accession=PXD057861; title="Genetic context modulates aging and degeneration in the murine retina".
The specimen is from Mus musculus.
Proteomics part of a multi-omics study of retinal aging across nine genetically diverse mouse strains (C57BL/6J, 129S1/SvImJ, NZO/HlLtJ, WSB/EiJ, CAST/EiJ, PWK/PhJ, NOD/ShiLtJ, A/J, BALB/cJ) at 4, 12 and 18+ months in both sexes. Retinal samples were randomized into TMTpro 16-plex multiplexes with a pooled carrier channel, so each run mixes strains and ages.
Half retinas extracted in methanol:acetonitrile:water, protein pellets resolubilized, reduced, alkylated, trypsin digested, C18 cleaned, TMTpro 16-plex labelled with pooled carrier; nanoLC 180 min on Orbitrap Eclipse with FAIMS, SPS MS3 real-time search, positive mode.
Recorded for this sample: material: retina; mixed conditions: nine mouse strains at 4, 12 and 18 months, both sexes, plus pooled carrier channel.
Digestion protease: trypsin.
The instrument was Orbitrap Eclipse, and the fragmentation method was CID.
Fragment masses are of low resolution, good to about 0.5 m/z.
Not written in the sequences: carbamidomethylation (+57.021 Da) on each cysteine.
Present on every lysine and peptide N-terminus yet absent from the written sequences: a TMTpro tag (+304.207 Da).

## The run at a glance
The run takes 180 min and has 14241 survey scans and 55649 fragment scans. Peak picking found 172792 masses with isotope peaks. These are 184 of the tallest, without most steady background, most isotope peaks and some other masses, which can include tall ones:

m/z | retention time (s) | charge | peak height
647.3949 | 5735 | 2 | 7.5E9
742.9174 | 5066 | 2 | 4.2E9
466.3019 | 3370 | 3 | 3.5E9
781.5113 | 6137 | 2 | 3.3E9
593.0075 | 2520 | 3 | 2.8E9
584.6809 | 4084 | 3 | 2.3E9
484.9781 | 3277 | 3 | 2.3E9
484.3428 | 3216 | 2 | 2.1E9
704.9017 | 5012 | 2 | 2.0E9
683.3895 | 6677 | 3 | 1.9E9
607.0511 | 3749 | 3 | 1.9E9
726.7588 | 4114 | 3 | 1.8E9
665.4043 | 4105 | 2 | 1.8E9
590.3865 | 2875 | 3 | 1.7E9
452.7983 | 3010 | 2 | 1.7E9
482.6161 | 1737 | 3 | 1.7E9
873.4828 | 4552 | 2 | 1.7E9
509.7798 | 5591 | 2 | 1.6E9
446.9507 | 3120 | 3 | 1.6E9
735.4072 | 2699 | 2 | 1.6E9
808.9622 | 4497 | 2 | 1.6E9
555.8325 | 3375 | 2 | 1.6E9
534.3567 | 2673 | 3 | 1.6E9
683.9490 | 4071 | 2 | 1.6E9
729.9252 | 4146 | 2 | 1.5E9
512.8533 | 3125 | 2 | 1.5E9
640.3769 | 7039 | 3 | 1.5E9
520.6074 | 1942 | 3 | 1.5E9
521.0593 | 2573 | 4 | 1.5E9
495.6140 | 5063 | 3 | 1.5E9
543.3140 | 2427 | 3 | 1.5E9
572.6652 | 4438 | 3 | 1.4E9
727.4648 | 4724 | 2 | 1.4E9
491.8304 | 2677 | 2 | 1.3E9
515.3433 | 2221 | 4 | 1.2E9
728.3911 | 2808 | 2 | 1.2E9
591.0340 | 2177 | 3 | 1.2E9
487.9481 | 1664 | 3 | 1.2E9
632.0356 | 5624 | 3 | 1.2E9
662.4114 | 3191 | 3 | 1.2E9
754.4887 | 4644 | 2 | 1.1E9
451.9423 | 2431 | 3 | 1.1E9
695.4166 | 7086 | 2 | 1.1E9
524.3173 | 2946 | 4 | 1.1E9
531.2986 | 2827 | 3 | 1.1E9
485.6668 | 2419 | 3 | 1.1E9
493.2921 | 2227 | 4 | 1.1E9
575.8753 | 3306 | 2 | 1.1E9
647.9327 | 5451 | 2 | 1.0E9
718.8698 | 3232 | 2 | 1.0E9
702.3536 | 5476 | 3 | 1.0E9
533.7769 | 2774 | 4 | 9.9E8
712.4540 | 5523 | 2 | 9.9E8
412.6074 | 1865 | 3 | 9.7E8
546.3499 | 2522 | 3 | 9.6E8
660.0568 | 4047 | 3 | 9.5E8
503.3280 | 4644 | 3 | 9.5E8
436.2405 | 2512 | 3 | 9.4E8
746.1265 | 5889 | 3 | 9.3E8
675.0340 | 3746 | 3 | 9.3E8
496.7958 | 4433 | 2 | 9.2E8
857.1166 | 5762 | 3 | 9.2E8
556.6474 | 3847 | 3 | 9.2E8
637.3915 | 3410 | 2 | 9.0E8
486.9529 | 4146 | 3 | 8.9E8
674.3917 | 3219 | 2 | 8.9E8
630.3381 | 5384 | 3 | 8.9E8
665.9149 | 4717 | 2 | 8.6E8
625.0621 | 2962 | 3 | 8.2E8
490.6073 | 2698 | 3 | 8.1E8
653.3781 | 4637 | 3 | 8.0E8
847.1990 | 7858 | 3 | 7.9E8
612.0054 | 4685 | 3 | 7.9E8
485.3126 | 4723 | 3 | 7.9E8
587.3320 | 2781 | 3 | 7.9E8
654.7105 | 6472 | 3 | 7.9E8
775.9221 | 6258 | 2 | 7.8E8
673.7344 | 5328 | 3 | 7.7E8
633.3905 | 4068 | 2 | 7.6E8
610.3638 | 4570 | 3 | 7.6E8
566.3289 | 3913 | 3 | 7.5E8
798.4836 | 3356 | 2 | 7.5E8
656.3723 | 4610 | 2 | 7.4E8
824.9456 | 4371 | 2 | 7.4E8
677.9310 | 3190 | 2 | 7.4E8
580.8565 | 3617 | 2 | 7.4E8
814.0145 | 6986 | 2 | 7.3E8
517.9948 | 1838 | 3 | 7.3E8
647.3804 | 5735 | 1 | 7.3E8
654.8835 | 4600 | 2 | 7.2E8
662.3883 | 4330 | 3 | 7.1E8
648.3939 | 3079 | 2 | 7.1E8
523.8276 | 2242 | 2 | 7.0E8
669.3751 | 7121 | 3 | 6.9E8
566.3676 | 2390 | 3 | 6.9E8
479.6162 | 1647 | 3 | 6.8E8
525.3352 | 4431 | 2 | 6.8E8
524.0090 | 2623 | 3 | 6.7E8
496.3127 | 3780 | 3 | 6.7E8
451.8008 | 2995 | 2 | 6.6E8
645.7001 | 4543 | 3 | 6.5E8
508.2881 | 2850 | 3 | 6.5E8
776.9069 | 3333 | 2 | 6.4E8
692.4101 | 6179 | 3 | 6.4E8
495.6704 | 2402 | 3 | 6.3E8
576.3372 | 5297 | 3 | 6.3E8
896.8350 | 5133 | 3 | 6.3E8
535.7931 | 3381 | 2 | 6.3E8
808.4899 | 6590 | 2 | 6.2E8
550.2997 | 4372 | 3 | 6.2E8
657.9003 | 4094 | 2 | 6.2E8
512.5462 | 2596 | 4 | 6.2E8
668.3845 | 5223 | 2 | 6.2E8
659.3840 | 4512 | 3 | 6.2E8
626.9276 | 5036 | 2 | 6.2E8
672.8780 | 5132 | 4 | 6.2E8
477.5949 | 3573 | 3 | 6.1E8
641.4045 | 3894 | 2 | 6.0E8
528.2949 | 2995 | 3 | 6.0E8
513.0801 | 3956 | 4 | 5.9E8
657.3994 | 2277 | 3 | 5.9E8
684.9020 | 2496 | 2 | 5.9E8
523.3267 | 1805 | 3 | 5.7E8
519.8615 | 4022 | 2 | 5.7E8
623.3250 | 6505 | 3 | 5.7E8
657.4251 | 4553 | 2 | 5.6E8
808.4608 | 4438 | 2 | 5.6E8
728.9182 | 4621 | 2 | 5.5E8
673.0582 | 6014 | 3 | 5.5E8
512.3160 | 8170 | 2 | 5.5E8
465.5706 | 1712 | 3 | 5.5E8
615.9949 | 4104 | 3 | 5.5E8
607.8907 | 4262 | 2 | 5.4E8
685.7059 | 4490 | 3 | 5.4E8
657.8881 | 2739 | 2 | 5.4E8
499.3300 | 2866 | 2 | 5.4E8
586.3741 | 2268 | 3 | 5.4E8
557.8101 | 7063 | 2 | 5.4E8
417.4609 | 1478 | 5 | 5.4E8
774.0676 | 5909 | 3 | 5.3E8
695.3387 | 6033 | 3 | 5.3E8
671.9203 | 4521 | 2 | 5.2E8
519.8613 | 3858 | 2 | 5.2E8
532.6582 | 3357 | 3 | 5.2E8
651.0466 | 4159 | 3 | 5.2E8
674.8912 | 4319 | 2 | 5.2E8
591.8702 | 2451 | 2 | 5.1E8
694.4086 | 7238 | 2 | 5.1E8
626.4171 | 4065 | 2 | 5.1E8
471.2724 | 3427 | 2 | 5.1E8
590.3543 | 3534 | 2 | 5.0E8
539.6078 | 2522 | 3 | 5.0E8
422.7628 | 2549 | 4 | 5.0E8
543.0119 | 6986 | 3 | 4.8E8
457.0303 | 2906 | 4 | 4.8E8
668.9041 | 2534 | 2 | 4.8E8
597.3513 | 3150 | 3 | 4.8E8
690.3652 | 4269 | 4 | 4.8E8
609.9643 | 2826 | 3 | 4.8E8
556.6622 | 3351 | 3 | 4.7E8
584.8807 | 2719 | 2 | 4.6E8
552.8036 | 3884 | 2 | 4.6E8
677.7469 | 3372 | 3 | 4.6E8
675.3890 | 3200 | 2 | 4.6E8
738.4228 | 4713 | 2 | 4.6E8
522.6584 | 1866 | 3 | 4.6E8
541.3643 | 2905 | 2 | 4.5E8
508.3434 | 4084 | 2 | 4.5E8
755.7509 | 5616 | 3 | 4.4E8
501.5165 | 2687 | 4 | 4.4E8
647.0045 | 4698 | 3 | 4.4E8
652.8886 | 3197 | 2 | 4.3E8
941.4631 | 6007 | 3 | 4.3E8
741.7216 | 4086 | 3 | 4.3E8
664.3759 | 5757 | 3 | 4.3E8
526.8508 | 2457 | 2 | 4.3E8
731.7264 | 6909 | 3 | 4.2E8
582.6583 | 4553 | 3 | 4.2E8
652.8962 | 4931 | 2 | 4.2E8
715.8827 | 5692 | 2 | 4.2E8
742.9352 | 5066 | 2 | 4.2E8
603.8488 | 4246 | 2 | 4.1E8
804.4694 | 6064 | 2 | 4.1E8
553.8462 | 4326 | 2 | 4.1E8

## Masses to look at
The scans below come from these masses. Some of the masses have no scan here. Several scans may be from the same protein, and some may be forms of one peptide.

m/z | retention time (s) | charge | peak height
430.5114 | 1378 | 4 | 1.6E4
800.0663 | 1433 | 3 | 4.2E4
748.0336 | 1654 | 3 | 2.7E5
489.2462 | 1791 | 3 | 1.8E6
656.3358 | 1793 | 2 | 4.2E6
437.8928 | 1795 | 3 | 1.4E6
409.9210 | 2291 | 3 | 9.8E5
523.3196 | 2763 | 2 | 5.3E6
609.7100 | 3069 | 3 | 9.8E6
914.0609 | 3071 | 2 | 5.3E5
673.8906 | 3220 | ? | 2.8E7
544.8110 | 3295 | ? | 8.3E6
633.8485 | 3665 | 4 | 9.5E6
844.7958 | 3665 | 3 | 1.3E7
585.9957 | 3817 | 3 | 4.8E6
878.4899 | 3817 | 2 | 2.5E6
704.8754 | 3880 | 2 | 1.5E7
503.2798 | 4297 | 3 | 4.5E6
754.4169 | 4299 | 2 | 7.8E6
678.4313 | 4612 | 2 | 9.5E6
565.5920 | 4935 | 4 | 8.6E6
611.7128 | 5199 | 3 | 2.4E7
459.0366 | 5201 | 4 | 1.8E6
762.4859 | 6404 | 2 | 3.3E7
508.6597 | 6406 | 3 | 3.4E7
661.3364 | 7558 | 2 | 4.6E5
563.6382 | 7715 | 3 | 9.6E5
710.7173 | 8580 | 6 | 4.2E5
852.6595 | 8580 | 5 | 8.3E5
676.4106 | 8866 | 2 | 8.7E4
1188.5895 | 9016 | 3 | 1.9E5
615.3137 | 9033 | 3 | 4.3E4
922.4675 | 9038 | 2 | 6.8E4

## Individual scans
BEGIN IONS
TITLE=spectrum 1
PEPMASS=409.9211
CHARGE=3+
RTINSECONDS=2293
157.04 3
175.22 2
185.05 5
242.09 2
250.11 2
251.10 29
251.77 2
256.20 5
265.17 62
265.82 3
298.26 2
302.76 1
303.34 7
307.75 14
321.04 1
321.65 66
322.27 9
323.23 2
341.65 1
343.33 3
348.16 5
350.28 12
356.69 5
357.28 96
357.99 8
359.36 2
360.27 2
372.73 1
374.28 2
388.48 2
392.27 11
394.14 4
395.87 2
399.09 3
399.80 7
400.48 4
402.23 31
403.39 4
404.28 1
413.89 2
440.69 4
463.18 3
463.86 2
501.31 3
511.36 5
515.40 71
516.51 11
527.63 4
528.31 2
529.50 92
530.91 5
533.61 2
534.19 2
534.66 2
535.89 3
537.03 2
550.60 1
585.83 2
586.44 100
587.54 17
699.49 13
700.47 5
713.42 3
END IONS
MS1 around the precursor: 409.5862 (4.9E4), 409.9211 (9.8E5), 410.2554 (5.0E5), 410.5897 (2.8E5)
Labelled peaks: y1 +R = 175.22, y2 +Q = 303.34, y3 +V = 402.23, y4 +I = 515.40, y5 +A = 586.44, y6 +L = 699.49, y6^2 = 350.28, b1 +S = 392.27, b2 +H = 529.50, b2^2 = 265.17, b3^2 +L = 321.65, b4 +A = 713.42, b4^2 = 357.28, b2-H2O = 511.36, y3 isotope = 403.39, y4 isotope = 516.51, y5 isotope = 587.54, y6 isotope = 700.47
Interpretation: SHLAIVQR
Estimated confidence: secure, 99%

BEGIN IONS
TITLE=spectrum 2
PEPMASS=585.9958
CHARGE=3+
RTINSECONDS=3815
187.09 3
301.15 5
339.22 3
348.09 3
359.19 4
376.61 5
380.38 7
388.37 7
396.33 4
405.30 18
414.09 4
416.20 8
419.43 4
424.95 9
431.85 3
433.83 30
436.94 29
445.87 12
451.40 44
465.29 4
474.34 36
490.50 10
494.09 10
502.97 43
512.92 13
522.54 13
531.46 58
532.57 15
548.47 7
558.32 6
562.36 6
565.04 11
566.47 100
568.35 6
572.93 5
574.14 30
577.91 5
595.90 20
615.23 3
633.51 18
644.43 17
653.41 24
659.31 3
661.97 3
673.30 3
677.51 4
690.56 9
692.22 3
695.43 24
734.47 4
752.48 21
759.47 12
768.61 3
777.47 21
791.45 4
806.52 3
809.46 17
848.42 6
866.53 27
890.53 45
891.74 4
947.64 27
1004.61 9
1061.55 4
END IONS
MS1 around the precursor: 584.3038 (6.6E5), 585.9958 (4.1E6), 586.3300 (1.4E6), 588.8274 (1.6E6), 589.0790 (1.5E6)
Labelled peaks: y1 +K = 451.40, y2 +D = 566.47, y3 +E = 695.43, y4 +G = 752.48, y5 +G = 809.46, y5^2 = 405.30, y6 +G = 866.53, y6^2 = 433.83, y7^2 +L = 490.50, y9^2 +GS = 562.36, b1 +N = 419.43, b3 +LT = 633.51, b4 +G = 690.56, b5 +S = 777.47, b6 +L = 890.53, b6^2 = 445.87, b7 +G = 947.64, b7^2 = 474.34, b8 +G = 1004.61, b8^2 = 502.97, b9 +G = 1061.55, b9^2 = 531.46, b10^2 +E = 595.90, b11^2 +D = 653.41, y2-H2O = 548.47, y3-H2O = 677.51, y4-H2O = 734.47, y5-H2O = 791.45, y6-H2O^2 = 424.95, b5-H2O = 759.47, b6-H2O^2 = 436.94, b7-H2O^2 = 465.29, b8-H2O^2 = 494.09, b9-H2O^2 = 522.54, b11-H2O^2 = 644.43
Interpretation: NLTGSLGGGEDK
Estimated confidence: secure, 99%

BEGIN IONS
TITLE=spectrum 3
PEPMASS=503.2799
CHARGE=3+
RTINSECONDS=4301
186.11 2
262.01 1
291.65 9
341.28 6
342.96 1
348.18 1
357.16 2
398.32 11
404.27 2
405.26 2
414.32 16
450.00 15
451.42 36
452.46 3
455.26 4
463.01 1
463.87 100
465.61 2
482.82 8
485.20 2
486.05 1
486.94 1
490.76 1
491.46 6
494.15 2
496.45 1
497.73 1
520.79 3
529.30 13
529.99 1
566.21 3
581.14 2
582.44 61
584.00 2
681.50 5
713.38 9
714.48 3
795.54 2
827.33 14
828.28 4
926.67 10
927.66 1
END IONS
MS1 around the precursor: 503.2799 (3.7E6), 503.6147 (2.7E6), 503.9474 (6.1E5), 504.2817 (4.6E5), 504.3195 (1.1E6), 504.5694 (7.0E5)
Labelled peaks: y1 +K = 451.42, y2 +M = 582.44, y2^2 = 291.65, y3 +V = 681.50, y3^2 = 341.28, y4 +N = 795.54, y4^2 = 398.32, b2 +CT = 566.21, b3 +F = 713.38, b4 +N = 827.33, b4^2 = 414.32, b5 +V = 926.67, b5^2 = 463.87, b6^2 +M = 529.30, y1 isotope = 452.46, b3 isotope = 714.48, b4 isotope = 828.28, b5 isotope = 927.66
Interpretation: CTFNVMK
Estimated confidence: secure, 99%

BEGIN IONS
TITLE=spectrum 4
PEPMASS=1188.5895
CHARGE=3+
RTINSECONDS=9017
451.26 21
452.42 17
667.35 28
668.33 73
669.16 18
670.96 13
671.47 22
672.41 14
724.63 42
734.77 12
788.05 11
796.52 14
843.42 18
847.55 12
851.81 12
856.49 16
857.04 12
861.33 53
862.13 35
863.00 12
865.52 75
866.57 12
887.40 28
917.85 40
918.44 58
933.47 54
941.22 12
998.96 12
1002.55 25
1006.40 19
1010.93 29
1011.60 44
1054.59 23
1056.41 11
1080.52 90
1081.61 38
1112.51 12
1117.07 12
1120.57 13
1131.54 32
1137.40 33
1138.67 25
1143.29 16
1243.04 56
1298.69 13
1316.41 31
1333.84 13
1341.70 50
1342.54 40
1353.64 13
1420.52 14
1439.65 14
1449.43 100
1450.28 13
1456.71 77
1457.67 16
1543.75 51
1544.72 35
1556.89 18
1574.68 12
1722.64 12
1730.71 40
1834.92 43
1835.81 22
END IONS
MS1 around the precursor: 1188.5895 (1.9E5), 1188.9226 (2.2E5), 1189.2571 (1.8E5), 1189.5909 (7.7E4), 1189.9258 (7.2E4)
Labelled peaks: y1 +K = 451.26, y3 +SE = 667.35, y5 +YG = 887.40, y6 +D = 1002.55, y7 +E = 1131.54, y9 +PL = 1341.70, y9^2 = 671.47, y10 +D = 1456.71, y11 +S = 1543.75, y12^2 +W = 865.52, y19^2 = 1243.04, y20^2 +F = 1316.41, y25^2 = 1556.89, b3 +FSE = 668.33, b6 +PPA = 933.47, b7 +F = 1080.52, b13^2 = 861.33, b14 +L = 1834.92, b14^2 = 918.44, b15^2 +W = 1010.93, b16^2 +S = 1054.59, b17^2 +D = 1112.51, b22^2 = 1420.52, b23^2 +G = 1449.43, y10-NH3 or y23-H2O^2 = 1439.65, b3 isotope = 669.16, b7 isotope = 1081.61, y9 isotope = 1342.54, y10 isotope = 1457.67, y11 isotope = 1544.72, b14 isotope = 1835.81
Interpretation: FSEPPAFGPVCDLLWSDPLEDYGSEK
Estimated confidence: secure, 99%

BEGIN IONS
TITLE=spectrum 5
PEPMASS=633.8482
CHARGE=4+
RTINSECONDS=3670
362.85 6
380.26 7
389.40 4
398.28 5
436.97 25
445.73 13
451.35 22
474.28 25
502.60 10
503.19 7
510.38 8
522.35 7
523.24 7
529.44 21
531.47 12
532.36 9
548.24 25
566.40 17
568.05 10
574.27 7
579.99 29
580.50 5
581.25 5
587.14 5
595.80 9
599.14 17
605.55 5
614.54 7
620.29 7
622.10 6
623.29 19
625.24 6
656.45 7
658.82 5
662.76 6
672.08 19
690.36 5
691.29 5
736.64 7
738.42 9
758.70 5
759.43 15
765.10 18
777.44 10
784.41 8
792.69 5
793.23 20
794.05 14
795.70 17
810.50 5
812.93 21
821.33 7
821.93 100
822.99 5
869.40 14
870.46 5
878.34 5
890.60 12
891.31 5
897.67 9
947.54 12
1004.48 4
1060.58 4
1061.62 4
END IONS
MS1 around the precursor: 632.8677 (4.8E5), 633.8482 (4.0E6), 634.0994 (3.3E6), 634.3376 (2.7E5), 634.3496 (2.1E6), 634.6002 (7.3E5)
Relative to scan 2, this peptide measures about 776.40 Da heavier. Shared peaks include that scan's b5, b6, b7, b9, b9^2, b10^2, y1 and y2. Shifted by that mass, divided by the ion's charge: scan 2's y6^2 to 821.93 (y11^2 here).
Labelled peaks: y1 +K = 451.35, y2 +D = 566.40, y3 +G = 623.29, y4 +D = 738.42, y5^2 +G = 398.28, y7^2 +DK = 672.08, y8^2 +E = 736.64, y9^2 +G = 765.10, y10^3 +G = 529.44, y11^2 +G = 821.93, b4 = 690.36, b5 +S = 777.44, b6 +L = 890.60, b7 +G = 947.54, b9 +GG = 1061.62, b9^2 = 531.47, b10^2 +E = 595.80, y10-H2O^2 = 784.41, y11-H2O^2 = 812.93, b5-H2O = 759.43, b9-H2O^2 = 522.35, b12^2 or y12-H2O^2 = 869.40
Interpretation: NLTGSLGGGEDKGDGDK
Estimated confidence: secure, 99%

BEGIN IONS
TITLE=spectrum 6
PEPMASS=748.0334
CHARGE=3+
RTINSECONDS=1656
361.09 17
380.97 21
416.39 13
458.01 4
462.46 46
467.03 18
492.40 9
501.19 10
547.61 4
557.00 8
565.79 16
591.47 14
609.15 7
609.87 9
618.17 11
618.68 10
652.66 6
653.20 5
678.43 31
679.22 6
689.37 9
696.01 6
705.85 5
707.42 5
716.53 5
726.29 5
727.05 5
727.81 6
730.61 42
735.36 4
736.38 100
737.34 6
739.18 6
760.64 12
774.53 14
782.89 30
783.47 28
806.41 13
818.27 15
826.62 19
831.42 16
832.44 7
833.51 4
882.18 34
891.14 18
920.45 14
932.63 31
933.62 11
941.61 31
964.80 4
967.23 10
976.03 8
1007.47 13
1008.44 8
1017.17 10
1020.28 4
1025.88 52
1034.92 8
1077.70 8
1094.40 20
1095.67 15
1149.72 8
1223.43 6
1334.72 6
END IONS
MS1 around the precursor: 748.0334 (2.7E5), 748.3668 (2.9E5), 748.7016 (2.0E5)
Labelled peaks: y3 +SVR = 361.09, y4 +T = 462.46, y5 +E = 591.47, y6 +S = 678.43, y7 +Q = 806.41, y8 +N = 920.45, y9 +S = 1007.47, y10 +S = 1094.40, y10^2 = 547.61, y11 +E = 1223.43, b3 +QQQ = 689.37, b4 +A = 760.64, b5 +A = 831.42, b5^2 = 416.39, b9^2 = 618.17, b12^2 +SNQ = 782.89, b13^2 +S = 826.62, b14^2 +E = 891.14, b15^2 +T = 941.61, b14-H2O^2 = 882.18, b16-H2O^2 = 976.03, b17-H2O^2 = 1025.88, b6 or b15-H2O^2 = 932.63, b5 isotope = 832.44, y9 isotope = 1008.44
Interpretation: QQQAATSESSNQSETSVR
Estimated confidence: secure, 99%

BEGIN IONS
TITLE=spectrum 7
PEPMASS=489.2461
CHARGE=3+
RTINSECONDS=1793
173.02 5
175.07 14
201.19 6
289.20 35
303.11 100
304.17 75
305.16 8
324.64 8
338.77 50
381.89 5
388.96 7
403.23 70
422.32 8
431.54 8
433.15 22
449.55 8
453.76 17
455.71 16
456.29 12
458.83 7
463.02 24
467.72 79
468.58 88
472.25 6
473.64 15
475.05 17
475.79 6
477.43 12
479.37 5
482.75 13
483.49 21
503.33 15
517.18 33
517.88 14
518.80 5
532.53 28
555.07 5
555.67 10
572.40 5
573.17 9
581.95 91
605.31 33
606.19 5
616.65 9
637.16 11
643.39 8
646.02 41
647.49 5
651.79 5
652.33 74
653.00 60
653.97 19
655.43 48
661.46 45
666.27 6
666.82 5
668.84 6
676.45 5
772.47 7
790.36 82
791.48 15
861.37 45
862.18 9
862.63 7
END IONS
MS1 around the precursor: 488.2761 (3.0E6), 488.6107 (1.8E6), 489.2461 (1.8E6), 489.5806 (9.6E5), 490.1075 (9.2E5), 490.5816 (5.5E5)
Labelled peaks: y1 +R = 175.07, y2 +E = 304.17, y3 +E = 433.15, y5 +EV = 661.46, y6 +E = 790.36, y7 +A = 861.37, b2 +YH = 605.31, b2^2 = 303.11, b3 +A = 676.45, b3^2 = 338.77, b4^2 +E = 403.23, b5^2 +E = 467.72, b6^2 +V = 517.18, b7^2 +E = 581.95, y7-H2O^2 = 422.32, b5-H2O^2 = 458.83, parent-H2O^3 = 483.49, b2 isotope = 606.19, y6 isotope = 791.48, y7 isotope = 862.18
Interpretation: YHAEEVEER
Estimated confidence: secure, 99%

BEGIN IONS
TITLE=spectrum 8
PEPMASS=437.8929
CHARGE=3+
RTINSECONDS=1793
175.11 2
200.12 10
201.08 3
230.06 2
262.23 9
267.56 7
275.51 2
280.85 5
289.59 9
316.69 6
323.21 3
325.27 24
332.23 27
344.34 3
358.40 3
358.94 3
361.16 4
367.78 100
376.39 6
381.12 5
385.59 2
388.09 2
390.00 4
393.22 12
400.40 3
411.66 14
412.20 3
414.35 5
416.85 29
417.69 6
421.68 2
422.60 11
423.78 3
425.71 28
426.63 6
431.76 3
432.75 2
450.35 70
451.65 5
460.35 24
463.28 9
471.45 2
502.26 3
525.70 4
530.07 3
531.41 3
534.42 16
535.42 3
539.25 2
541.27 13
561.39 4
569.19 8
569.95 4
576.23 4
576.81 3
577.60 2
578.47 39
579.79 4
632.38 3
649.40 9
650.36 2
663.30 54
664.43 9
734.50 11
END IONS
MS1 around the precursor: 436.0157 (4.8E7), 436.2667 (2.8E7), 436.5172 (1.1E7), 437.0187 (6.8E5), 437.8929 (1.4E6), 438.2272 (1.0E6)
Labelled peaks: y1 +R = 175.11, y2 +S = 262.23, y3 +M = 393.22, y4 +G = 450.35, y5 +Q = 578.47, y5^2 = 289.59, y6 +A = 649.40, y6^2 = 325.27, b2 +SA = 463.28, b3 +A = 534.42, b4 +E = 663.30, b5 +A = 734.50, b5^2 = 367.78, b7^2 +QG = 460.35, b3 isotope = 535.42, y6 isotope = 650.36, b4 isotope = 664.43
Interpretation: SAAEAQGMSR
Estimated confidence: secure, 99%

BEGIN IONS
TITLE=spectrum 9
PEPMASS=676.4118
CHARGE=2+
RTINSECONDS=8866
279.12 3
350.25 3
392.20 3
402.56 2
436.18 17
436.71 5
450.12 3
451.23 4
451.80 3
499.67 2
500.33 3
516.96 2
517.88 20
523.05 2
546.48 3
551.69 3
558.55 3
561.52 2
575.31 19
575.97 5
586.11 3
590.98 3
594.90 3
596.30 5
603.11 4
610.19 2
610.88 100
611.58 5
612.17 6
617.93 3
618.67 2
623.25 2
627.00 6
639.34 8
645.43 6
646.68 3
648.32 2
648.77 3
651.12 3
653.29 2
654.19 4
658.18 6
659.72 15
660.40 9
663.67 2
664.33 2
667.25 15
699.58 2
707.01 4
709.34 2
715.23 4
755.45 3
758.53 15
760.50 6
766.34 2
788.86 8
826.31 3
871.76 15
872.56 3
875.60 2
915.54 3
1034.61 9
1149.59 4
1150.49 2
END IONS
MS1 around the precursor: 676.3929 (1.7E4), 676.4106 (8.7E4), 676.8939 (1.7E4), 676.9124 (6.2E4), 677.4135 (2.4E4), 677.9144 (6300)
Labelled peaks: b3 +NLL = 645.43, b4 +I = 758.53, b5 +L = 871.76, b6 +Y = 1034.61, b7 +D = 1149.59, y8-H2O = 915.54, parent-H2O^2 = 667.25, b7 isotope = 1150.49
Interpretation: NLLILYDAI
Estimated confidence: secure, 99%

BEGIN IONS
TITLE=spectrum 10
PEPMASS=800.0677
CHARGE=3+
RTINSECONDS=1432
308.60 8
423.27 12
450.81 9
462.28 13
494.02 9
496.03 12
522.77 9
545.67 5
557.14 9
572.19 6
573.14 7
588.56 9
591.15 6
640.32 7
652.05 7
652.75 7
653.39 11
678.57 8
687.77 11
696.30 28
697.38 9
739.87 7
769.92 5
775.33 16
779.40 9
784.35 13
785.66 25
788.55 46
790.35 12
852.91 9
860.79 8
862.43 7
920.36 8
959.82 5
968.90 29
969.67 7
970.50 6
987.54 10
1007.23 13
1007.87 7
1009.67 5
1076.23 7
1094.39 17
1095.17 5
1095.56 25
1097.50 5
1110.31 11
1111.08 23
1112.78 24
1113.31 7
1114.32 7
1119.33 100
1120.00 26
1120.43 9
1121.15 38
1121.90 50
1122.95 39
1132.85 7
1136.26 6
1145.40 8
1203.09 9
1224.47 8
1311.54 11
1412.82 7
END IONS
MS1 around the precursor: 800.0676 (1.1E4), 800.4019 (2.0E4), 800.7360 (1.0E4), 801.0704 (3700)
Relative to scan 6, this peptide measures about 156.10 Da heavier. The peaks in common include that scan's y4, y5, y8, y9 and y10. Moved by the same mass, divided by the ion's charge: that scan's b5 to 987.54 (b6 here), b9^2 to 696.30 (b10^2 here), b12^2 to 860.79 (b13^2 here), b14^2 to 968.90 (b15^2 here).
Labelled peaks: y4 = 462.28, y5 +E = 591.15, y8 +NQS = 920.36, y9 +S = 1007.23, y10 +S = 1094.39, b4^2 = 423.27, b6 +AA = 987.54, b8^2 +TS = 588.56, b9^2 +E = 652.75, b10^2 +S = 696.30, b11^2 +S = 739.87, b13^2 +NQ = 860.79, b15^2 +SE = 968.90, b18^2 +TSV = 1112.78, y5-H2O = 573.14, b10-NH3^2 or b10-H2O^2 = 687.77
Interpretation: RQQQAATSESSNQSETSVR
Estimated confidence: secure, 99%

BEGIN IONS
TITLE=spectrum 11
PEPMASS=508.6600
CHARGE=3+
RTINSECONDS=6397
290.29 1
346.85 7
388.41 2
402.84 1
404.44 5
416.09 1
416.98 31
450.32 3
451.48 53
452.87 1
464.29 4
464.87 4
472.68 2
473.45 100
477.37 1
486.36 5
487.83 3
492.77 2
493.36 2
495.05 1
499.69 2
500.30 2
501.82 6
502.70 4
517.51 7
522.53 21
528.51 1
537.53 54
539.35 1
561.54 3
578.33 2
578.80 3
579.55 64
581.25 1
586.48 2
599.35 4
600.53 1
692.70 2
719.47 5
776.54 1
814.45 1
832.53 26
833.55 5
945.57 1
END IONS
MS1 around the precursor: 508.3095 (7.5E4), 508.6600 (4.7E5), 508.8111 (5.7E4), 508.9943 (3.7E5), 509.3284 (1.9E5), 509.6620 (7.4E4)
Labelled peaks: y1 +K = 451.48, y2 +A = 522.53, y3 +G = 579.55, y4 +L = 692.70, y4^2 = 346.85, b1 +V = 404.44, b2 +I = 517.51, b4 +SD = 719.47, b5 +L = 832.53, b5^2 = 416.98, b6^2 +L = 473.45, b8^2 +GA = 537.53, b5 isotope = 833.55
Interpretation: VISDLLGAK
Estimated confidence: secure, 99%

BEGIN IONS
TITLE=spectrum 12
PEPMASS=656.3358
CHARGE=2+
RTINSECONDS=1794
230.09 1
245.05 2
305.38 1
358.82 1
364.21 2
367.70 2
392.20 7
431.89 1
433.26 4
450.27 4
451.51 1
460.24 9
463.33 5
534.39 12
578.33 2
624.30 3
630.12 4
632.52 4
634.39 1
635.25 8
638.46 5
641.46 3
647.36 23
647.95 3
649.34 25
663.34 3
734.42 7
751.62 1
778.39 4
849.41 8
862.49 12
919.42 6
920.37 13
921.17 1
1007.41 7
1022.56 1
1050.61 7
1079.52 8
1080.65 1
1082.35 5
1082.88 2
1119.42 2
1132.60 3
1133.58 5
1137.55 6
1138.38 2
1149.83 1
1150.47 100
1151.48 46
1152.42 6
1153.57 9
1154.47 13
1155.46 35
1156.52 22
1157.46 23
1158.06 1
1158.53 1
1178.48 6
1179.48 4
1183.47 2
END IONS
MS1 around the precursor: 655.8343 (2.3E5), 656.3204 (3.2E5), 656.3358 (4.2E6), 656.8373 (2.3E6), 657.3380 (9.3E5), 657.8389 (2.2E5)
Same neutral mass as scan 8, in a different charge state and at about the same time. Shared peaks include scan 8's b2, b3, b4, b5, y4, y5 and y6.
Labelled peaks: y4 = 450.27, y5 +Q = 578.33, y6 +A = 649.34, y7 +E = 778.39, y8 +A = 849.41, y9 +A = 920.37, b1 +S = 392.20, b2 +A = 463.33, b3 +A = 534.39, b4 +E = 663.34, b5 +A = 734.42, b6 +Q = 862.49, b7 +G = 919.42, b8 +M = 1050.61, b9 +S = 1137.55, y2-NH3 = 245.05, y4-NH3 = 433.26, parent-H2O^2 = 647.36, y9 isotope = 921.17, b9 isotope = 1138.38
Interpretation: SAAEAQGMSR
Estimated confidence: secure, 99%

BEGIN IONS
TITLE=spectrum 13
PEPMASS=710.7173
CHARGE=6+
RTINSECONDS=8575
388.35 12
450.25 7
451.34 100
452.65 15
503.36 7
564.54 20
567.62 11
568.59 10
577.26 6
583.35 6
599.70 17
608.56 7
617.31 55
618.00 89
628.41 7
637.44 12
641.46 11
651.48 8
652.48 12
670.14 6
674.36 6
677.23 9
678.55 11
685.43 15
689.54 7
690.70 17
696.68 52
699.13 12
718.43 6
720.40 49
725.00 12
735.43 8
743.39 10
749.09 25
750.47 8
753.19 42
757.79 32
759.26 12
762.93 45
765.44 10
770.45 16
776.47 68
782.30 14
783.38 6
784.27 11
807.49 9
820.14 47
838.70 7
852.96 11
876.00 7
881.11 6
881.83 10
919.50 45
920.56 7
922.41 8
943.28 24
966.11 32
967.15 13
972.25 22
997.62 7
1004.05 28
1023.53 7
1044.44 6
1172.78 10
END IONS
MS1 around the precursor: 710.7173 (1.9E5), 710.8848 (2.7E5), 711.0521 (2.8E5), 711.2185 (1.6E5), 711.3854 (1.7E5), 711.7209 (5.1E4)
Labelled peaks: y1 +K = 451.34, y2 +L = 564.54, y3 +S = 651.48, y9^2 = 617.31, y12^2 +ASL = 753.19, b3 +MIE = 678.55, b4 +E = 807.49, b5 +D = 922.41, b6 +T = 1023.53, b15^2 = 1172.78
Interpretation: MIEEDTEEEEDKASVLGQLASLPGLDLSSLK
Estimated confidence: probable, 90%

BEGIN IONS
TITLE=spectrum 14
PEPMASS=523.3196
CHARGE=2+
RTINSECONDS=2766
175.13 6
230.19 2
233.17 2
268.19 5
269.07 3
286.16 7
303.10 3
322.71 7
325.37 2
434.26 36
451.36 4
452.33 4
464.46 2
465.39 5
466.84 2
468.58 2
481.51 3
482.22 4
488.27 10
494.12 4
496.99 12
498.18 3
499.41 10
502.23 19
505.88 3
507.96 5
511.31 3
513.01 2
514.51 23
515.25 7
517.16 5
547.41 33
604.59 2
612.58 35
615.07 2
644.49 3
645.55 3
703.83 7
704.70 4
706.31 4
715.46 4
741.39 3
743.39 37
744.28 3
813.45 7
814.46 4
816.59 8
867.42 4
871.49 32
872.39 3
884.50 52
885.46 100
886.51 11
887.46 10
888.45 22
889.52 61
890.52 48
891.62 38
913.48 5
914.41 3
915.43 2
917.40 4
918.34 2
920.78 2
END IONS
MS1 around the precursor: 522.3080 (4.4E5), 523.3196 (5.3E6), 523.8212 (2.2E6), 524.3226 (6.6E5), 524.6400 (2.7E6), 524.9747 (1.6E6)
Labelled peaks: y1 +R = 175.13, y3 +GA = 303.10, y5 +VI = 515.25, b1 +E = 434.26, b4 +PVI = 743.39, b6 +GA = 871.49, y3-NH3 = 286.16, a4 = 715.46, parent-H2O^2 = 514.51, b4 isotope = 744.28, b6 isotope = 872.39
Interpretation: EPVIGAR
Estimated confidence: outside chance, 25%

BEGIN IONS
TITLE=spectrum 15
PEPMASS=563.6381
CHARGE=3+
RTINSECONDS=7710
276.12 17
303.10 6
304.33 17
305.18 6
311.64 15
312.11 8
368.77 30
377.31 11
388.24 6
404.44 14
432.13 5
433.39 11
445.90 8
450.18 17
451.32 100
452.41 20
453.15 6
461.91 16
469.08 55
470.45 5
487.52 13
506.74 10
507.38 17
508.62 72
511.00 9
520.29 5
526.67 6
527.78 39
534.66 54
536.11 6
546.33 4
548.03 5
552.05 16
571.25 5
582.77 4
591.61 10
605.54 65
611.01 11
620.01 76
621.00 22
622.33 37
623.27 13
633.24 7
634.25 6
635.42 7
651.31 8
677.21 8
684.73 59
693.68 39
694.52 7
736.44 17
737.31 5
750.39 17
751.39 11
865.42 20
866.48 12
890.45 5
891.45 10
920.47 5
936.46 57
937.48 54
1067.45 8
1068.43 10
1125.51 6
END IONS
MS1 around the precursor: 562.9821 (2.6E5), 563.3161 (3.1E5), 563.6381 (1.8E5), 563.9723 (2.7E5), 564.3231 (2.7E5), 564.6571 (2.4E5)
Labelled peaks: y1 +K = 451.32, y7 = 1067.45, b2 +MA = 507.38, b3 +D = 622.33, b7 = 1068.43, b9^2 +AV = 620.01, y1-H2O = 433.39, y6-H2O = 920.47, y8-H2O^2 = 582.77, b9-H2O^2 = 611.01, b3^2 or y3^2 = 311.64, b7^2 or y7^2 = 534.66, y1 isotope = 452.41, b3 isotope = 623.27
Interpretation: MADESETAVK
Estimated confidence: uncertain, 40%

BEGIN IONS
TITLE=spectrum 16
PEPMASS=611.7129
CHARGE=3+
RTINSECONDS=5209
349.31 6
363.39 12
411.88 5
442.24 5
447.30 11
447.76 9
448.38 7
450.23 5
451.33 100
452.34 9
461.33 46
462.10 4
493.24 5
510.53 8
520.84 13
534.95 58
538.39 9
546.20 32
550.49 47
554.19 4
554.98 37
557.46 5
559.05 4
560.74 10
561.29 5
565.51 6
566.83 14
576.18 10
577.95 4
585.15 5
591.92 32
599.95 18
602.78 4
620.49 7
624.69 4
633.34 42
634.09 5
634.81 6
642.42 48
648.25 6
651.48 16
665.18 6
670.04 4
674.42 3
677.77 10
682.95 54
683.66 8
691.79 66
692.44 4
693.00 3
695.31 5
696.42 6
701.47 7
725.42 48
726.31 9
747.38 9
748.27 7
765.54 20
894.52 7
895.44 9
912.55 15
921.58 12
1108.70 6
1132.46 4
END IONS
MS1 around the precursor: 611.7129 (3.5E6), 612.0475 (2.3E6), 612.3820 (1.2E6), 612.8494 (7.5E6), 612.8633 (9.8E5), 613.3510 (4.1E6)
Labelled peaks: y1 +K = 451.33, y2 +V = 550.49, y3 +T = 651.48, y4 +N = 765.54, y5 +F = 912.55, y7 +PV = 1108.70, y7^2 = 554.98, y10^2 +LGL = 696.42, b1 +H = 442.24, b4 +LGL = 725.42, b4^2 = 363.39, b5^2 +P = 411.88, b6 +V = 921.58, b6^2 = 461.33, b7^2 +F = 534.95, b8^2 +N = 591.92, b9^2 +T = 642.42, b10^2 +V = 691.79, y4-H2O = 747.38, y5-H2O = 894.52, y5-H2O^2 = 447.76, b10-H2O^2 = 682.95, b9-H2O^2 or y3-H2O = 633.34, y1 isotope = 452.34, b4 isotope = 726.31
Interpretation: HLGLPVFNTVK
Estimated confidence: secure, 99%

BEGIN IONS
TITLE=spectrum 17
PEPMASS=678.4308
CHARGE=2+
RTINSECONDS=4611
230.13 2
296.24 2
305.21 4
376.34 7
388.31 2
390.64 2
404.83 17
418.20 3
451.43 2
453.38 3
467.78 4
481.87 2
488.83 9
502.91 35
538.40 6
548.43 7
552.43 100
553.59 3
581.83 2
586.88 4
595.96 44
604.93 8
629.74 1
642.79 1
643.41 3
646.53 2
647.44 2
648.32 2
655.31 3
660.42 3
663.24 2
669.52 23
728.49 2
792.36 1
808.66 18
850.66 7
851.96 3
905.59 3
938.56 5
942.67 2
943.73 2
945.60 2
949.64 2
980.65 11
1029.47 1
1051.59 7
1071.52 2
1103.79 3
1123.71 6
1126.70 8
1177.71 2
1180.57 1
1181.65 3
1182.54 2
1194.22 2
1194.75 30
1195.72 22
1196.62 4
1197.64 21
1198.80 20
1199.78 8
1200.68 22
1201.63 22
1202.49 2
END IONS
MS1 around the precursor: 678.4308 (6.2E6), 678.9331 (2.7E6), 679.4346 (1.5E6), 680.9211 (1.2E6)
Labelled peaks: y5 = 548.43, y6 +K = 980.65, b1 +A = 376.34, b2 +K = 808.66, b3 +P = 905.59, b4^2 +V = 502.91, b5 +V = 1103.79, b5^2 = 552.43, b6^2 +S = 595.96, parent-H2O^2 = 669.52
Interpretation: AKPVVSF
Estimated confidence: secure, 99%

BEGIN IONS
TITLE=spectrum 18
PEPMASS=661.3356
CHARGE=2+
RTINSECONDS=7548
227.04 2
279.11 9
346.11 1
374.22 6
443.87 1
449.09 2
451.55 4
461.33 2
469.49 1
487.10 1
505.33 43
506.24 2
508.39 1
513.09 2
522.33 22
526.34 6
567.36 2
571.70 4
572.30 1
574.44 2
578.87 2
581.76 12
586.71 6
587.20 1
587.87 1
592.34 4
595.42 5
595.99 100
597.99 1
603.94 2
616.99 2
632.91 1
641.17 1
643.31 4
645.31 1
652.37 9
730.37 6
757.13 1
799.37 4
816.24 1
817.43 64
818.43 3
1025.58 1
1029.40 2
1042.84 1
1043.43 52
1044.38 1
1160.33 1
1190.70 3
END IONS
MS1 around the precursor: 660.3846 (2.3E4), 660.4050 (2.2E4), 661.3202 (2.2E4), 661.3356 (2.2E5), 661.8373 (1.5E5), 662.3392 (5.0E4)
Labelled peaks: y2 +FL = 279.11, y4 +PE = 505.33, y5 +S = 592.34, b2 +FD = 567.36, b3 +Y = 730.37, b4 +S = 817.43, b6 +PE = 1043.43, b7 +F = 1190.70, y5-H2O = 574.44, b4-H2O = 799.37, parent-H2O^2 = 652.37, y4 isotope = 506.24, b4 isotope = 818.43, b6 isotope = 1044.38
Interpretation: FDYSPEFL
Estimated confidence: secure, 99%

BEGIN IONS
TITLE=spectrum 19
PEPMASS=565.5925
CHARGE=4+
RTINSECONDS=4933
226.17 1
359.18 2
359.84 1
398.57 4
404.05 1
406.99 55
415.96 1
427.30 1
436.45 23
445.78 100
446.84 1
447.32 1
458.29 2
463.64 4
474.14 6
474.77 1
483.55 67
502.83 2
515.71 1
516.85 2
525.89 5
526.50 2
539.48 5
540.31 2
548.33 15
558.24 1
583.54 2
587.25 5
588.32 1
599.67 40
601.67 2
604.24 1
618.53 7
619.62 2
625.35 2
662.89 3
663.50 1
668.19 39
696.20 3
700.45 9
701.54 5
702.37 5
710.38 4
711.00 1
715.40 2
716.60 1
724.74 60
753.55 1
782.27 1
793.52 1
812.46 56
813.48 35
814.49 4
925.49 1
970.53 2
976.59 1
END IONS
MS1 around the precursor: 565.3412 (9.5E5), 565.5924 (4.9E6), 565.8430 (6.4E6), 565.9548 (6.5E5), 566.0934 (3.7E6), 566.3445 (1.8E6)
Labelled peaks: y4 = 458.29, y5 +E = 587.25, y6 +Q = 715.40, y7 +P = 812.46, y7^2 = 406.99, y11^3 = 548.33, b3 +VVD = 618.53, b4^2 +K = 525.89, b5^2 +F = 599.67, b6^2 +H = 668.19, b7^2 +I = 724.74, b7^3 = 483.55, y5 isotope = 588.32, b3 isotope = 619.62, y7 isotope = 813.48
Interpretation: VVDKFHIPQEALVR
Estimated confidence: secure, 99%

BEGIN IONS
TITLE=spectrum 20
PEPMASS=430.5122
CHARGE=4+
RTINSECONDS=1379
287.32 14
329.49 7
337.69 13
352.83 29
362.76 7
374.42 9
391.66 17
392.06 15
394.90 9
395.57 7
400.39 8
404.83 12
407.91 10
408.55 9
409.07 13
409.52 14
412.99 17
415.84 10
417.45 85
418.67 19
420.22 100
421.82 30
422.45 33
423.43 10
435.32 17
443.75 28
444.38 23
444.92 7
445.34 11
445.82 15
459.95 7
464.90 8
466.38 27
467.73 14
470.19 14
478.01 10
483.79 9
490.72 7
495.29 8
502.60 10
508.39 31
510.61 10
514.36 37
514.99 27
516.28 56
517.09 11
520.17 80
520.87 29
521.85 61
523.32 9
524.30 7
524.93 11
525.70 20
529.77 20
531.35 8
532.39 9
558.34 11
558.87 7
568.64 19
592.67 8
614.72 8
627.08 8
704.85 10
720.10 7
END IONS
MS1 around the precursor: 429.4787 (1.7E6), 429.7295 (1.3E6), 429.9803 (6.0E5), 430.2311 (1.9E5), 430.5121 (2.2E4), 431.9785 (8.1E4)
Labelled peaks: y4^2 = 417.45, y6^2 +PD = 523.32, y8^3 +GR = 420.22, b5^2 = 443.75, b6^2 +E = 508.39
Interpretation: RGRPDEKPR
Estimated confidence: probable, 90%

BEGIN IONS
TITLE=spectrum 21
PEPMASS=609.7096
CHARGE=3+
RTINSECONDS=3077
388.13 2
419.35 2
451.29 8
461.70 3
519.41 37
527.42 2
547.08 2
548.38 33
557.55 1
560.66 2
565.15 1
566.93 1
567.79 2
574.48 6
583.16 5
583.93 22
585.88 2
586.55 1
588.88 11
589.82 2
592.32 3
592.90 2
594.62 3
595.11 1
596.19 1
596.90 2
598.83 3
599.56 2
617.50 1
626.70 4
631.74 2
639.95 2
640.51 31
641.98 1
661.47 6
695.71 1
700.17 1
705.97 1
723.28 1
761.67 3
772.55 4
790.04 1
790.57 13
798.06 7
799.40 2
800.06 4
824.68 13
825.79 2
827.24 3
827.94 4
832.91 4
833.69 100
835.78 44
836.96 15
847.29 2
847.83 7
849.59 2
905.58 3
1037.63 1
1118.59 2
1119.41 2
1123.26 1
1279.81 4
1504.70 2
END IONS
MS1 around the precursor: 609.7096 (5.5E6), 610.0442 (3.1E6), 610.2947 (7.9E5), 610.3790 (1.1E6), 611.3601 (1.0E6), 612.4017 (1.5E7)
Labelled peaks: y1 +K = 451.29, y2 +P = 548.38, y3 +L = 661.47, y4 +E = 790.57, b4 = 1037.63, b4^2 = 519.41, b5^2 +E = 583.93, b6 +L = 1279.81, b6^2 = 640.51, y4-H2O = 772.55, b2-H2O = 833.69
Interpretation: NKADELPK
Estimated confidence: secure, 99%

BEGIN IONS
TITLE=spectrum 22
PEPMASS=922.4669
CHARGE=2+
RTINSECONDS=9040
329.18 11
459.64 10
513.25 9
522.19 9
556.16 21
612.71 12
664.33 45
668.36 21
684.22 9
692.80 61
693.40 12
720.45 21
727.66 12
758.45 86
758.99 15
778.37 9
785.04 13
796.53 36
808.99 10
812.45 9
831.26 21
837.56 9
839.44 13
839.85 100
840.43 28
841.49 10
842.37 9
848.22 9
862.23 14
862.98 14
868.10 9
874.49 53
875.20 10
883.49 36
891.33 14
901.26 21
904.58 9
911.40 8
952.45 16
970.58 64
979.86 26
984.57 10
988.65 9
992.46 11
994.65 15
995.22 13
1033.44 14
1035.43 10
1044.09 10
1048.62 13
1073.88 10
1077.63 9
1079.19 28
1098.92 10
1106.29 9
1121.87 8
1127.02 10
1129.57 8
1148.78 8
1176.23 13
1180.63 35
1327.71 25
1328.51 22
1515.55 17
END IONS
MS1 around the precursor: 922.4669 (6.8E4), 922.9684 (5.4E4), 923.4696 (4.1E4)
Labelled peaks: y2 +YF = 329.18, y5 +FGM = 664.33, y7 +PL = 874.49, y9 +SS = 1048.62, b3 +SIY = 668.36, b4 +Q = 796.53, b5 +S = 883.49, b6 +S = 970.58, b8 +PL = 1180.63, b9 +F = 1327.71, b4-H2O = 778.37, b6-H2O = 952.45, b9 isotope = 1328.51
Interpretation: SIYQSSPLFGMYF
Estimated confidence: secure, 99%

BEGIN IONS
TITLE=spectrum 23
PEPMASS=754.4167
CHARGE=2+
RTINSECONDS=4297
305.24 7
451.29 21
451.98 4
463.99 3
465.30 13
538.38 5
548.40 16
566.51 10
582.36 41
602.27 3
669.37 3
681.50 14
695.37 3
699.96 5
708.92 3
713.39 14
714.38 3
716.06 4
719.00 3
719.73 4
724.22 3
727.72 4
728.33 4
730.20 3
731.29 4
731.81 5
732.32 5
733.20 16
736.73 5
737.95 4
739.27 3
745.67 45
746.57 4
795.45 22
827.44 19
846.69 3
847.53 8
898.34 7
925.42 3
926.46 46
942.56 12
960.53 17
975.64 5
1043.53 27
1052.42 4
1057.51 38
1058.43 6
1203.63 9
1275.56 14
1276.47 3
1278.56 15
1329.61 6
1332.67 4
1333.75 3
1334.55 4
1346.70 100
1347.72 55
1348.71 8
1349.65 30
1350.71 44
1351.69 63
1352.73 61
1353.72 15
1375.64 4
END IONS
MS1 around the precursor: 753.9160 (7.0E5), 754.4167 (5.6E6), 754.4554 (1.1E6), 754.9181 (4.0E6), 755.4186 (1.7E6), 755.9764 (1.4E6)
The same neutral mass as scan 3, in a different charge state and at about the same time. Shared peaks include that scan's b3, b4, b5, y1, y2, y3 and y4.
Labelled peaks: y1 +K = 451.29, y2 +M = 582.36, y3 +V = 681.50, y4 +N = 795.45, y5 +F = 942.56, y6 +T = 1043.53, b1 +C = 465.30, b3 +TF = 713.39, b4 +N = 827.44, b5 +V = 926.46, b6 +M = 1057.51, y5-NH3 = 925.42, b2-H2O = 548.40, b3-H2O = 695.37, a2 = 538.38, parent-H2O^2 = 745.67, b3 isotope = 714.38, b6 isotope = 1058.43
Interpretation: CTFNVMK
Estimated confidence: secure, 99%

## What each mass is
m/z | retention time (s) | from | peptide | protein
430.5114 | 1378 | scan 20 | RGRPDEKPR | Hdgfl2
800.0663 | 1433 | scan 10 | RQQQAATSESSNQSETSVR | Huwe1
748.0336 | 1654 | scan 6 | QQQAATSESSNQSETSVR | Huwe1
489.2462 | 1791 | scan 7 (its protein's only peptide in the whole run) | YHAEEVEER | Zcchc8 (rests on one peptide)
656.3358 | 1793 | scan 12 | SAAEAQGMSR | Cplx3
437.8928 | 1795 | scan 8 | SAAEAQGMSR | Cplx3
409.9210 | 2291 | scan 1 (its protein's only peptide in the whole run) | SHLAIVQR | Cnnm1 (or a close relative) (rests on one peptide)
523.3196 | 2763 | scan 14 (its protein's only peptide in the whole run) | EPVIGAR (only a guess) | Chid1, if the peptide is right (rests on one peptide)
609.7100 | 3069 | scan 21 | NKADELPK | Pde6a
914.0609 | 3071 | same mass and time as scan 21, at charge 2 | NKADELPK | Pde6a
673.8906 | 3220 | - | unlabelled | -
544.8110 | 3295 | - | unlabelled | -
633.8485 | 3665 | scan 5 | NLTGSLGGGEDKGDGDK | Cplx3
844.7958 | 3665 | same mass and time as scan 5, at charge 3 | NLTGSLGGGEDKGDGDK | Cplx3
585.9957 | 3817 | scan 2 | NLTGSLGGGEDK | Cplx3
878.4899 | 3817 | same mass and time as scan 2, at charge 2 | NLTGSLGGGEDK | Cplx3
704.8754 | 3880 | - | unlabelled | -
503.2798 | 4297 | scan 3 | CTFNVMK | Pde6a
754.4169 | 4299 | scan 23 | CTFNVMK | Pde6a
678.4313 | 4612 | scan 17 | AKPVVSF | Suclg1
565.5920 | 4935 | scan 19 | VVDKFHIPQEALVR | Pde6a
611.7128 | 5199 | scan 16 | HLGLPVFNTVK | Suclg1
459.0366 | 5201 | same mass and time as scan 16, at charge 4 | HLGLPVFNTVK | Suclg1
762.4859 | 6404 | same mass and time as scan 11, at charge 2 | VISDLLGAK | Pde6a
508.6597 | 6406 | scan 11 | VISDLLGAK | Pde6a
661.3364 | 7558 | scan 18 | FDYSPEFL | Nmt1 (or a close relative)
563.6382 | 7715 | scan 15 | MADESETAVK (only a guess) | Nmt1, if the peptide is right
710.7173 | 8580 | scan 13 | MIEEDTEEEEDKASVLGQLASLPGLDLSSLK | Cplx3
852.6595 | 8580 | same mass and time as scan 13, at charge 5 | MIEEDTEEEEDKASVLGQLASLPGLDLSSLK | Cplx3
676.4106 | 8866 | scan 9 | NLLILYDAI | Tnpo1 (or a close relative)
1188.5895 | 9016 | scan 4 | FSEPPAFGPVCDLLWSDPLEDYGSEK | Ppp3cc
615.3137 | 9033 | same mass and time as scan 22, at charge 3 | SIYQSSPLFGMYF | Mtarc2
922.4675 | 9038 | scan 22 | SIYQSSPLFGMYF | Mtarc2

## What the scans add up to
- Scans 2, 5, 8, 12 and 13: 4 peptides of Complexin-3 (Cplx3, Q8R1B5). These scans cover residues 15-41 and 108-138 of its 158 residues.
- Scans 3, 11, 19, 21 and 23: 4 peptides of Rod cGMP-specific 3',5'-cyclic phosphodiesterase subunit alpha (Pde6a, P27664). These scans cover residues 32-40, 77-83, 531-544 and 764-771 of its 859 residues.
- Scans 6 and 10: 2 peptides of E3 ubiquitin-protein ligase HUWE1 (Huwe1, Q7TMY8). These scans cover residues 3788-3806 of its 4377 residues.
- Scans 16 and 17: 2 peptides of Succinate--CoA ligase [ADP/GDP-forming] subunit alpha, mitochondrial (Suclg1, Q9WUM5). These scans cover residues 95-105 and 279-285 of its 346 residues.